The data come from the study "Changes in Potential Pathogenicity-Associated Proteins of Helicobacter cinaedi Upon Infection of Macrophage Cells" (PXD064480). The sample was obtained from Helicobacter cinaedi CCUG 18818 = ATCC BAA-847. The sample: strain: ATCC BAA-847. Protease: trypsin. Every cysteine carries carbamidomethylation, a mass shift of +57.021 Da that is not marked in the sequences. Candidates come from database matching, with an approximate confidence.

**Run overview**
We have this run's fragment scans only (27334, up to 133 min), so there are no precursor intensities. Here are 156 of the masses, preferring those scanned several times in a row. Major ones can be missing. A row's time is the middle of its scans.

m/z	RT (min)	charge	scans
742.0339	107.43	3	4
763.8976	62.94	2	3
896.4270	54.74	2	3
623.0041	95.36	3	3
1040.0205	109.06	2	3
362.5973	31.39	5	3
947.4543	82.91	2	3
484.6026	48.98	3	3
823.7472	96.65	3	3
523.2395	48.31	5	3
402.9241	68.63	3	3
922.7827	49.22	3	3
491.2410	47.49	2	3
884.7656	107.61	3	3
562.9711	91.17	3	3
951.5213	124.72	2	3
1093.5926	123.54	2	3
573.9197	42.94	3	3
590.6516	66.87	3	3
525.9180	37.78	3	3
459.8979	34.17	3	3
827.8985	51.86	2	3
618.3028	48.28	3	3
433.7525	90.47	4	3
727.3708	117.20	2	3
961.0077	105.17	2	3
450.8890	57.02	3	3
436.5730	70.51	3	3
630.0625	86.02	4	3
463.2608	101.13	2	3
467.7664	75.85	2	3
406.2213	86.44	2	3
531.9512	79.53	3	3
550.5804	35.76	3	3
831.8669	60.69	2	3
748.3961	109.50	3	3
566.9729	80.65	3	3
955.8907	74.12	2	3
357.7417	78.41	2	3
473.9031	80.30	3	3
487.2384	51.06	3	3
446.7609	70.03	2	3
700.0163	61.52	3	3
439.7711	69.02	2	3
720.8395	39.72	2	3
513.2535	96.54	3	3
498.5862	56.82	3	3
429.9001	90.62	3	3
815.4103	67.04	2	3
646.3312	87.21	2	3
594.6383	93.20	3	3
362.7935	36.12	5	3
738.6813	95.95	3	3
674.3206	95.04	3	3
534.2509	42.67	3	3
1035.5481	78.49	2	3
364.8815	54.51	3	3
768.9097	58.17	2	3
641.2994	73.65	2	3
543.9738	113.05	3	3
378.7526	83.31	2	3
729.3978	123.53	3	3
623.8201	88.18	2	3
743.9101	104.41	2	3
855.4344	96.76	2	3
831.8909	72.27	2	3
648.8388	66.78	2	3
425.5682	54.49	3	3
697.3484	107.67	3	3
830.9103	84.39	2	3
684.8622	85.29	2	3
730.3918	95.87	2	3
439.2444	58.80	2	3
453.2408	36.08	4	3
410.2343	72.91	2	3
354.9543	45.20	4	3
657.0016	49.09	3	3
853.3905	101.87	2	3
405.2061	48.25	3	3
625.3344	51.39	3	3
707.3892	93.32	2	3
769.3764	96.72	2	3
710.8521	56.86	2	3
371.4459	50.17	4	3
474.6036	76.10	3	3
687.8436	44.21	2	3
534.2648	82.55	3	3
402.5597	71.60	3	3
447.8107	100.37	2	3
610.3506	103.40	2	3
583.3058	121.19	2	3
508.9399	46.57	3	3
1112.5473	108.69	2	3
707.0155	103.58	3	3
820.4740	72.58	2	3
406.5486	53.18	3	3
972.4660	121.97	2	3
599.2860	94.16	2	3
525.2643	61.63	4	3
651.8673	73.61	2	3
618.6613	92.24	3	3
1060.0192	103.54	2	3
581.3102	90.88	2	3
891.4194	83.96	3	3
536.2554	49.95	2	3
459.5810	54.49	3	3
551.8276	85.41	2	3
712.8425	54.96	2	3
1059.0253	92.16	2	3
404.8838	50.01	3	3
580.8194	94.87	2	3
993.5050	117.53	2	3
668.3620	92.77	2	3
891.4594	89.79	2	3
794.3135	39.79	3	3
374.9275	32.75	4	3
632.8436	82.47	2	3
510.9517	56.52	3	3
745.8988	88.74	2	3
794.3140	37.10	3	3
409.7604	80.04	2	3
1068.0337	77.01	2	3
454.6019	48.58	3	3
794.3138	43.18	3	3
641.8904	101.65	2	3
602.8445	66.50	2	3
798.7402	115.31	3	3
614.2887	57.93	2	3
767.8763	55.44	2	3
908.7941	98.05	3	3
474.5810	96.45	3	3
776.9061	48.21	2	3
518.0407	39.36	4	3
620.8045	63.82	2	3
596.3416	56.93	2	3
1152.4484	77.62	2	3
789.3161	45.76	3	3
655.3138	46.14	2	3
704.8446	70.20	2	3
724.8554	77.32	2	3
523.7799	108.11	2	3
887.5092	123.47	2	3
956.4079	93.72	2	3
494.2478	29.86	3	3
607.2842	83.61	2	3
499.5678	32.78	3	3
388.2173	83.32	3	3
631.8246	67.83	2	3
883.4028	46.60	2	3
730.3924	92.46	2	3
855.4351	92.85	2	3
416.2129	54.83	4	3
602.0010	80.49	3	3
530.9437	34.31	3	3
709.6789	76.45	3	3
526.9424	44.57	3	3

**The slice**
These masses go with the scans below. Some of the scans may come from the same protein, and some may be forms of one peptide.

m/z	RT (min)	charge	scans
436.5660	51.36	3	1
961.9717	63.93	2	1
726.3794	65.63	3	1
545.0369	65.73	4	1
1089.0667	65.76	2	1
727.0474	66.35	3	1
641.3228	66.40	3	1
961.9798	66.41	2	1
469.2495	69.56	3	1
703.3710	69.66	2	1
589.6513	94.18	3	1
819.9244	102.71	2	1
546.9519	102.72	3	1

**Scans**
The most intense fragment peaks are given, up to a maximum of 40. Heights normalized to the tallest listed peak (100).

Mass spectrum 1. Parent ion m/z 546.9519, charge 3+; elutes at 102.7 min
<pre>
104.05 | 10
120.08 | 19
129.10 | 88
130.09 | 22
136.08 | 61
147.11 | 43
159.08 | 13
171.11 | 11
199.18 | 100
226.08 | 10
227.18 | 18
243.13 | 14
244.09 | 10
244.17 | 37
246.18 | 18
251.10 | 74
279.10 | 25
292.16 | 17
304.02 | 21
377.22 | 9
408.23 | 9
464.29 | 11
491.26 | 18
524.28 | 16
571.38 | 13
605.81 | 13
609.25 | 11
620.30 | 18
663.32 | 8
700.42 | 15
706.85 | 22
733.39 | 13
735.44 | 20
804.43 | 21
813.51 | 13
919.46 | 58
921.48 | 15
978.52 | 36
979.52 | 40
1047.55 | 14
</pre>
Sequences that fit: {"LLSDYKDAIENMVK": "very strong"}
Peak assignments: 147.11 [y1+]; 246.18 [y2+]; 377.22 [y3+]; 491.26 [y4+]; 733.39 [y6+]; 804.43 [y7+]; 919.46 [y8+]; 1047.55 [y9+]; 524.28 [y9++]; 605.81 [y10++]; 663.32 [y11++]; 227.18 [b2+]; 129.10 [y1-H2O+]; 130.09 [y1-NH3+]; 199.18 [a2+]; 226.08 [EN-H2O internal]; 243.13 [IE internal]; 244.09 [EN internal]; 251.10 [DY-CO internal]; 279.10 [DY internal]; 292.16 [YK internal]; 104.05 [M immonium]; 136.08 [Y immonium]

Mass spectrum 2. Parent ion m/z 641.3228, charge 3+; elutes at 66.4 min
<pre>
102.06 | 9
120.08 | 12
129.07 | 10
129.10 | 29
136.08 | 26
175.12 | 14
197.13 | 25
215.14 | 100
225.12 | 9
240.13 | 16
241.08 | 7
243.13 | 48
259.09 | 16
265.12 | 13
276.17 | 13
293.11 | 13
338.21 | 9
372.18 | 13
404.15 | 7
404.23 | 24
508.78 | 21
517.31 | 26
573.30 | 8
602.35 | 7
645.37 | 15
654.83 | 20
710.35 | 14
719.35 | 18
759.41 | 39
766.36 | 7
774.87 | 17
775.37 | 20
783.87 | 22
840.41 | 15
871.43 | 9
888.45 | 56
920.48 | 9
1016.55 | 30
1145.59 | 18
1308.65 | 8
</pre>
Sequences that fit: {"EIIEEYEKENQLQTR": "very strong"}
Peak assignments: 175.12 [y1+]; 276.17 [y2+]; 404.23 [y3+]; 517.31 [y4+]; 645.37 [y5+]; 759.41 [y6+]; 888.45 [y7+]; 1016.55 [y8+]; 508.78 [y8++]; 1145.59 [y9+]; 573.30 [y9++]; 1308.65 [y10+]; 654.83 [y10++]; 719.35 [y11++]; 783.87 [y12++]; 840.41 [y13++]; 243.13 [b2+]; 871.43 [y7-NH3+]; 710.35 [y11-H2O++]; 774.87 [y12-H2O++]; 775.37 [y12-NH3++]; 225.12 [b2-H2O+]; 338.21 [b3-H2O+]; 102.06 [a1+]; 215.14 [a2+]; 241.08 [EE-H2O internal]; 259.09 [EE internal]; 265.12 [EY-CO internal]; 293.11 [EY internal]; 372.18 [IEE internal]; 136.08 [Y immonium]

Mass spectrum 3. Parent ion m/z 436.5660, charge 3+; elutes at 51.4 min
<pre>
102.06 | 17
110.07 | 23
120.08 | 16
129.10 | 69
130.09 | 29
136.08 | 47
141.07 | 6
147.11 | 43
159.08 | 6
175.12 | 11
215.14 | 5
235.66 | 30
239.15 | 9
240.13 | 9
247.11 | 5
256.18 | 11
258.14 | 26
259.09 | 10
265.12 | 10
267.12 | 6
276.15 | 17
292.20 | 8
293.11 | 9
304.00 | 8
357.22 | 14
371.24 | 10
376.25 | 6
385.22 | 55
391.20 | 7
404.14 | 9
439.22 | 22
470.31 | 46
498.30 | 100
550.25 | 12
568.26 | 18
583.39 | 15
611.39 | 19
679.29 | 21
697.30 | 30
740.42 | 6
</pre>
Sequences that fit: {"VREIIEEYEK": "very strong"}
Peak assignments: 147.11 [y1+]; 276.15 [y2+]; 439.22 [y3+]; 568.26 [y4+]; 697.30 [y5+]; 256.18 [b2+]; 385.22 [b3+]; 498.30 [b4+]; 611.39 [b5+]; 740.42 [b6+]; 129.10 [y1-H2O+]; 130.09 [y1-NH3+]; 258.14 [y2-H2O+]; 550.25 [y4-H2O+]; 679.29 [y5-H2O+]; 239.15 [b2-NH3+]; 120.08 [b2-NH3++]; 357.22 [a3+]; 470.31 [a4+]; 583.39 [a5+]; 259.09 [EE internal]; 265.12 [EY-CO internal]; 293.11 [EY internal]; 102.06 [E immonium]; 136.08 [Y immonium]

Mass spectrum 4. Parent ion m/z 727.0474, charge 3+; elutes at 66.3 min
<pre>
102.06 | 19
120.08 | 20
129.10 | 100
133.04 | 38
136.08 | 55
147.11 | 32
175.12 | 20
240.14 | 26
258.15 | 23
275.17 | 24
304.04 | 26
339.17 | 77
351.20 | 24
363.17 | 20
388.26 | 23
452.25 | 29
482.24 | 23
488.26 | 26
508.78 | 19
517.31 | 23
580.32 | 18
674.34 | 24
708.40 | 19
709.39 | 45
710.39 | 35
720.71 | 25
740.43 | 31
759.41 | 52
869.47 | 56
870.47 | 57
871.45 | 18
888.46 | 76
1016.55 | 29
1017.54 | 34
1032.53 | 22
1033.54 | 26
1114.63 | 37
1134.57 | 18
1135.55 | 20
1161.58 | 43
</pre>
Sequences that fit: {"VREIIEEYEKENQLQTR with an M+2 precursor": "very strong"}
Peak assignments: 175.12 [y1+]; 517.31 [y4+]; 759.41 [y6+]; 888.46 [y7+]; 1016.55 [y8+]; 508.78 [y8++]; 740.43 [b6+]; 869.47 [b7+]; 1032.53 [b8+]; 1161.58 [b9+]; 120.08 [b2-NH3++]; 720.71 [precursor-NH3+++]; 102.06 [E immonium]; 136.08 [Y immonium]; 1033.54 [b8+ 13C]

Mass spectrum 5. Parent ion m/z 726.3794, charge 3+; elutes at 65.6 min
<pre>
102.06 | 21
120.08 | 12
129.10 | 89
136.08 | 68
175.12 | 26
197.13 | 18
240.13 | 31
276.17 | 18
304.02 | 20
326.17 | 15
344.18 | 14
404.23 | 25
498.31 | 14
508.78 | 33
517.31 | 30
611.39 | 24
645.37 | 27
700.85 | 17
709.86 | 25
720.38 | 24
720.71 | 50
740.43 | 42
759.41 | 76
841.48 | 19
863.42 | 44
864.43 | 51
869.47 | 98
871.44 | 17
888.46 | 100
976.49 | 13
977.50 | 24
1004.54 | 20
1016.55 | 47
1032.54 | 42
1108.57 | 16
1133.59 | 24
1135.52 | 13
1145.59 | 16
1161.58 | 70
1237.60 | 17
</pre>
Against scan 2, this peptide measures about 255.17 Da heavier. The peaks in common include scan 2's y3+, y4+, y5+, y6+, y7+, y8+, y8++ and y9+. Shifted by that mass: scan 2's b2+ to 498.31 (b4+ here).
Sequences that fit: {"VREIIEEYEKENQLQTR": "very strong"}
Peak assignments: 175.12 [y1+]; 276.17 [y2+]; 404.23 [y3+]; 517.31 [y4+]; 645.37 [y5+]; 759.41 [y6+]; 888.46 [y7+]; 1016.55 [y8+]; 508.78 [y8++]; 1145.59 [y9+]; 498.31 [b4+]; 611.39 [b5+]; 740.43 [b6+]; 869.47 [b7+]; 1032.54 [b8+]; 1161.58 [b9+]; 709.86 [b11++]; 120.08 [b2-NH3++]; 700.85 [b11-H2O++]; 841.48 [a7+]; 1004.54 [a8+]; 1133.59 [a9+]; 720.38 [precursor-H2O+++]; 720.71 [precursor-NH3+++]; 102.06 [E immonium]; 136.08 [Y immonium]

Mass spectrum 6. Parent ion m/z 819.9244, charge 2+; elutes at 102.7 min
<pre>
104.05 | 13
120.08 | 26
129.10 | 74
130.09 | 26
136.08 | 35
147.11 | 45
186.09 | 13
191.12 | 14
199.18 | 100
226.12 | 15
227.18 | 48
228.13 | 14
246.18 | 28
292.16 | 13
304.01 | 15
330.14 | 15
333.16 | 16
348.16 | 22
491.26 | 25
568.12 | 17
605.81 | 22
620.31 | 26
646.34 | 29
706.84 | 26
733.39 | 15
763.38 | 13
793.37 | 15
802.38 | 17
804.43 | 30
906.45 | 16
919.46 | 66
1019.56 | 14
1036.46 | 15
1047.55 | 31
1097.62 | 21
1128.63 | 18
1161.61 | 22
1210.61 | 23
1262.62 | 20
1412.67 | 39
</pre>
Same neutral mass as scan 1, in a different charge state and at about the same time. Recurring here: scan 1's y1+, y2+, y4+, y6+, y7+, y8+, y9+ and y10++.
Sequences that fit: {"LLSDYKDAIENMVK": "very strong"}
Peak assignments: 147.11 [y1+]; 246.18 [y2+]; 491.26 [y4+]; 620.31 [y5+]; 733.39 [y6+]; 804.43 [y7+]; 919.46 [y8+]; 1047.55 [y9+]; 1210.61 [y10+]; 605.81 [y10++]; 1412.67 [y12+]; 706.84 [y12++]; 763.38 [y13++]; 227.18 [b2+]; 906.45 [b8+]; 1262.62 [b11+]; 129.10 [y1-H2O+]; 130.09 [y1-NH3+]; 199.18 [a2+]; 292.16 [YK internal]; 104.05 [M immonium]; 136.08 [Y immonium]

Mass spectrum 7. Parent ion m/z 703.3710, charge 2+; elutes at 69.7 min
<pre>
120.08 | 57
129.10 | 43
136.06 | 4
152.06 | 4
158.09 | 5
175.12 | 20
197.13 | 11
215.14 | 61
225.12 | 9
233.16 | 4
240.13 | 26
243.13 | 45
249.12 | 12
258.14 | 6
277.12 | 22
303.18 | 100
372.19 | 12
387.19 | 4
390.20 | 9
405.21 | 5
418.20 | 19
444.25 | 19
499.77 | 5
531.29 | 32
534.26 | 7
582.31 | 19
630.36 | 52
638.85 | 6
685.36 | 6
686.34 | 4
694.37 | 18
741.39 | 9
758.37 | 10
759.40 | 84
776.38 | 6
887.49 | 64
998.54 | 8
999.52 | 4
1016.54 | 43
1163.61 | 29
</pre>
Sequences that fit: {"ELFEKEVIDGAR": "very strong"}
Peak assignments: 175.12 [y1+]; 303.18 [y3+]; 418.20 [y4+]; 531.29 [y5+]; 630.36 [y6+]; 759.40 [y7+]; 887.49 [y8+]; 444.25 [y8++]; 1016.54 [y9+]; 1163.61 [y10+]; 582.31 [y10++]; 638.85 [y11++]; 243.13 [b2+]; 390.20 [b3+]; 776.38 [b6+]; 158.09 [y1-NH3+]; 741.39 [y7-H2O+]; 998.54 [y9-H2O+]; 499.77 [y9-H2O++]; 225.12 [b2-H2O+]; 372.19 [b3-H2O+]; 758.37 [b6-H2O+]; 215.14 [a2+]; 694.37 [precursor-H2O++]; 240.13 [EK-H2O internal]; 249.12 [FE-CO internal]; 258.14 [EK internal]; 277.12 [FE internal]; 405.21 [FEK internal]; 534.26 [FEKE internal]; 120.08 [F immonium]

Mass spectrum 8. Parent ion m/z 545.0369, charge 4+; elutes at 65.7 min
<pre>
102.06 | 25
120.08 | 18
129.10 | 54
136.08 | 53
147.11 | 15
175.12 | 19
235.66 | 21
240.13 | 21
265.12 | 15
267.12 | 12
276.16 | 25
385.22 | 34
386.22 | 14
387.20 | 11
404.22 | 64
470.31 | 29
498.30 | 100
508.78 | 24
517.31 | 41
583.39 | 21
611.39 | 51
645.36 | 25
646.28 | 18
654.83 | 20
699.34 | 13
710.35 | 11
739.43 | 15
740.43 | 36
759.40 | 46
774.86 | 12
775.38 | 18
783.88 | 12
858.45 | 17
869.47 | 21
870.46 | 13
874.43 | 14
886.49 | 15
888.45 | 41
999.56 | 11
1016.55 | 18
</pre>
Same neutral mass as scan 5, in a different charge state and at about the same time. Recurring here: that scan's y2+, y3+, y4+, y5+, y6+, y7+, y8+ and y8++.
Sequences that fit: {"VREIIEEYEKENQLQTR": "very strong"}
Peak assignments: 175.12 [y1+]; 276.16 [y2+]; 404.22 [y3+]; 517.31 [y4+]; 645.36 [y5+]; 759.40 [y6+]; 888.45 [y7+]; 1016.55 [y8+]; 508.78 [y8++]; 654.83 [y10++]; 783.88 [y12++]; 385.22 [b3+]; 498.30 [b4+]; 611.39 [b5+]; 740.43 [b6+]; 869.47 [b7+]; 386.22 [y3-H2O+]; 387.20 [y3-NH3+]; 870.46 [y7-H2O+]; 710.35 [y11-H2O++]; 774.86 [y12-H2O++]; 120.08 [b2-NH3++]; 470.31 [a4+]; 583.39 [a5+]; 102.06 [E immonium]; 136.08 [Y immonium]

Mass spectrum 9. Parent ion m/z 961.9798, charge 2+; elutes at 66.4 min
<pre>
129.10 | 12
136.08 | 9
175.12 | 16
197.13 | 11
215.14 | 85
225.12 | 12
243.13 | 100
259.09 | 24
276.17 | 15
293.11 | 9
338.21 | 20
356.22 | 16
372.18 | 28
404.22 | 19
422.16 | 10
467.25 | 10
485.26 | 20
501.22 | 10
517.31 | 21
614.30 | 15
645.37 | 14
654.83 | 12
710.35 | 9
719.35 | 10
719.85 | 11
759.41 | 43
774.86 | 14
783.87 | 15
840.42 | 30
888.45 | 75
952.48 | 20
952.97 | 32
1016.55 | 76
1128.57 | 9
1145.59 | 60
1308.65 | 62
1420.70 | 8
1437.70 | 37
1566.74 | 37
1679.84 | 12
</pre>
Sequences that fit: {"EIIEEYEKENQLQTR with an M+1 precursor": "very strong"}
Peak assignments: 175.12 [y1+]; 276.17 [y2+]; 404.22 [y3+]; 517.31 [y4+]; 645.37 [y5+]; 759.41 [y6+]; 888.45 [y7+]; 1016.55 [y8+]; 1145.59 [y9+]; 1308.65 [y10+]; 654.83 [y10++]; 1437.70 [y11+]; 719.35 [y11++]; 1566.74 [y12+]; 783.87 [y12++]; 840.42 [y13++]; 243.13 [b2+]; 356.22 [b3+]; 485.26 [b4+]; 614.30 [b5+]; 1128.57 [y9-NH3+]; 710.35 [y11-H2O++]; 774.86 [y12-H2O++]; 225.12 [b2-H2O+]; 338.21 [b3-H2O+]; 467.25 [b4-H2O+]; 215.14 [a2+]; 952.48 [precursor-H2O++]; 952.97 [precursor-NH3++]; 259.09 [EE internal]; 293.11 [EY internal]; 372.18 [IEE internal]; 422.16 [EEY internal]; 136.08 [Y immonium]; 719.85 [y11++ 13C]

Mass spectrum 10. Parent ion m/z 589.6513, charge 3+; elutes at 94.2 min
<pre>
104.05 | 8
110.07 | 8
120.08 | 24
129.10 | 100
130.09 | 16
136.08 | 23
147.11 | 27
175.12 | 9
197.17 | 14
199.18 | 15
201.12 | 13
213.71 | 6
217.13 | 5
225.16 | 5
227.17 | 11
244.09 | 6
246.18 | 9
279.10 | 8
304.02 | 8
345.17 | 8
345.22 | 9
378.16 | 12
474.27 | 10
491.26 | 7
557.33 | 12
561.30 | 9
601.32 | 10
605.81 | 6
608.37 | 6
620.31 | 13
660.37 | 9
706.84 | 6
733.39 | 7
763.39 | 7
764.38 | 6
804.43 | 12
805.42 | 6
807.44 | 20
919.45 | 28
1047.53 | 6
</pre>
Compared with scan 6, this peptide measures about 128.10 Da heavier. The peaks in common include scan 6's y4+, y5+, y6+, y7+, y8+, y10++, y12++ and y13++.
Sequences that fit: {"KLLSDYKDAIENMVK": "very strong"}
Peak assignments: 147.11 [y1+]; 246.18 [y2+]; 491.26 [y4+]; 620.31 [y5+]; 733.39 [y6+]; 804.43 [y7+]; 919.45 [y8+]; 605.81 [y10++]; 706.84 [y12++]; 763.39 [y13++]; 557.33 [b5+]; 129.10 [y1-H2O+]; 130.09 [y1-NH3+]; 225.16 [b2-NH3+]; 104.05 [M immonium]; 136.08 [Y immonium]

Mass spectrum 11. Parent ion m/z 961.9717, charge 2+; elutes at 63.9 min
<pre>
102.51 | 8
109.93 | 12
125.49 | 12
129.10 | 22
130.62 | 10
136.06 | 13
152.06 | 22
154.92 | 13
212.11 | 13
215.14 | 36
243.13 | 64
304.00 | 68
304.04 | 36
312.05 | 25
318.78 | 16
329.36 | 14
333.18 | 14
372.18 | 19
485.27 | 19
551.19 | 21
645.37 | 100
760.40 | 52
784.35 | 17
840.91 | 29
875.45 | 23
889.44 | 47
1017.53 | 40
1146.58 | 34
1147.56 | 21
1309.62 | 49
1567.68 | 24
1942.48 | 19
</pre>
Against scan 2, this peptide measures about 0.98 Da heavier. Recurring here: that scan's b2+ and y5+. Moved by the same mass: scan 2's y6+ to 760.40, y7+ to 889.44, y8+ to 1017.53, y9+ to 1146.58, y10+ to 1309.62.
Sequences that fit: {"EIIEEYEKEN(+0.98)QLQTR": "very strong"}
Peak assignments: 645.37 [y5+]; 760.40 [y6+]; 889.44 [y7+]; 1017.53 [y8+]; 1146.58 [y9+]; 1309.62 [y10+]; 840.91 [y13++]; 243.13 [b2+]; 485.27 [b4+]; 215.14 [a2+]; 372.18 [IEE internal]

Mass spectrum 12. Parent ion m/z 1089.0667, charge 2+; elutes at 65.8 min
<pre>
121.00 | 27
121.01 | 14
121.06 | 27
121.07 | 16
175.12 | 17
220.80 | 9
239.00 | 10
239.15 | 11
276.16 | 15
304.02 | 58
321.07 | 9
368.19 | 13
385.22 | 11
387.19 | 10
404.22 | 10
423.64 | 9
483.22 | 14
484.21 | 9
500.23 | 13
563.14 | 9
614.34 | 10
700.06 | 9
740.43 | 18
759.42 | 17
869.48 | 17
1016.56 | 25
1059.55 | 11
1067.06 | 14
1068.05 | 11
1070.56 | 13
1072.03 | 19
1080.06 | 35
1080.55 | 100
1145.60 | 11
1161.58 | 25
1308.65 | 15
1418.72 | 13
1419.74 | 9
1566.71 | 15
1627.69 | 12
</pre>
Same neutral mass as scan 8, at another charge and at about the same time. The peaks in common include scan 8's b3+, b6+, b7+, y1+, y3+, y6+ and y8+.
Sequences that fit: {"VREIIEEYEKENQLQTR": "very strong"}
Peak assignments: 175.12 [y1+]; 404.22 [y3+]; 759.42 [y6+]; 1016.56 [y8+]; 1145.60 [y9+]; 1308.65 [y10+]; 1566.71 [y12+]; 385.22 [b3+]; 740.43 [b6+]; 869.48 [b7+]; 1161.58 [b9+]; 1418.72 [b11+]; 387.19 [y3-NH3+]; 239.15 [b2-NH3+]; 368.19 [b3-NH3+]; 1080.06 [precursor-H2O++]; 1080.55 [precursor-NH3++]

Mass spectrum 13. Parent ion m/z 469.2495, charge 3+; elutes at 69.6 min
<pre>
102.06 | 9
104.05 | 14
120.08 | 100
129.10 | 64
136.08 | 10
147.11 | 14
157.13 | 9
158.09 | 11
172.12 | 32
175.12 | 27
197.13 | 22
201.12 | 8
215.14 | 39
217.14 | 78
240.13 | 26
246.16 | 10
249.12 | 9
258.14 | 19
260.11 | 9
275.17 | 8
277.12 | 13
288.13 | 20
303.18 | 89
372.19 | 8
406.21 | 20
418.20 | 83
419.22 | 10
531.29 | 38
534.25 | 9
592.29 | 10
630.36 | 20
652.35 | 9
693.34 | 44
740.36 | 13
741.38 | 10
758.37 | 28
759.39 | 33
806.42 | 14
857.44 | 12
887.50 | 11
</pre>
The same neutral mass as scan 7, at another charge and at about the same time. Recurring here: that scan's y1+, y3+, y4+, y5+, y6+ and y8+.
Sequences that fit: {"ELFEKEVIDGAR": "very strong"}
Peak assignments: 175.12 [y1+]; 246.16 [y2+]; 303.18 [y3+]; 418.20 [y4+]; 531.29 [y5+]; 630.36 [y6+]; 887.50 [y8+]; 158.09 [y1-NH3+]; 372.19 [b3-H2O+]; 758.37 [b6-H2O+]; 857.44 [b7-H2O+]; 102.06 [a1+]; 215.14 [a2+]; 240.13 [EK-H2O internal]; 249.12 [FE-CO internal]; 258.14 [EK internal]; 277.12 [FE internal]; 534.25 [FEKE internal]; 120.08 [F immonium]
Likely also present: MITWMQK (2+, m/z 469.24): 147.11 [y1+]; 275.17 [y2+]; 406.21 [y3+]; 592.29 [y4+]; 693.34 [y5+]; 806.42 [y6+]

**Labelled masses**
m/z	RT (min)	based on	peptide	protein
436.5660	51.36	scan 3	VREIIEEYEK	ATP-dependent zinc metalloprotease FtsH (A0AAI8ML69)
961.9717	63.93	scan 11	EIIEEYEKEN(+0.98)QLQTR	ATP-dependent zinc metalloprotease FtsH (A0AAI8ML69)
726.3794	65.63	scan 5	VREIIEEYEKENQLQTR	ATP-dependent zinc metalloprotease FtsH (A0AAI8ML69)
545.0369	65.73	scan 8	VREIIEEYEKENQLQTR	ATP-dependent zinc metalloprotease FtsH (A0AAI8ML69)
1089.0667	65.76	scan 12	VREIIEEYEKENQLQTR	ATP-dependent zinc metalloprotease FtsH (A0AAI8ML69)
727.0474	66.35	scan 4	VREIIEEYEKENQLQTR with an M+2 precursor	ATP-dependent zinc metalloprotease FtsH (A0AAI8ML69)
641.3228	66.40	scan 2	EIIEEYEKENQLQTR	ATP-dependent zinc metalloprotease FtsH (A0AAI8ML69)
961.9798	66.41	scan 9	EIIEEYEKENQLQTR with an M+1 precursor	ATP-dependent zinc metalloprotease FtsH (A0AAI8ML69)
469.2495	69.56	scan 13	ELFEKEVIDGAR	ATP-dependent zinc metalloprotease FtsH (A0AAI8ML69)
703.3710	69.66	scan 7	ELFEKEVIDGAR	ATP-dependent zinc metalloprotease FtsH (A0AAI8ML69)
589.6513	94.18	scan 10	KLLSDYKDAIENMVK	ATP-dependent zinc metalloprotease FtsH (A0AAI8ML69)
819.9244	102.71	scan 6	LLSDYKDAIENMVK	ATP-dependent zinc metalloprotease FtsH (A0AAI8ML69)
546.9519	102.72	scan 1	LLSDYKDAIENMVK	ATP-dependent zinc metalloprotease FtsH (A0AAI8ML69)

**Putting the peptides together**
- Scans 1, 2, 3, 4, 5, 6, 7, 8, 9, 10, 11, 12 and 13: 6 peptides of ATP-dependent zinc metalloprotease FtsH (ftsH_2, A0AAI8ML69). These scans cover residues 580-623 of its 631 residues.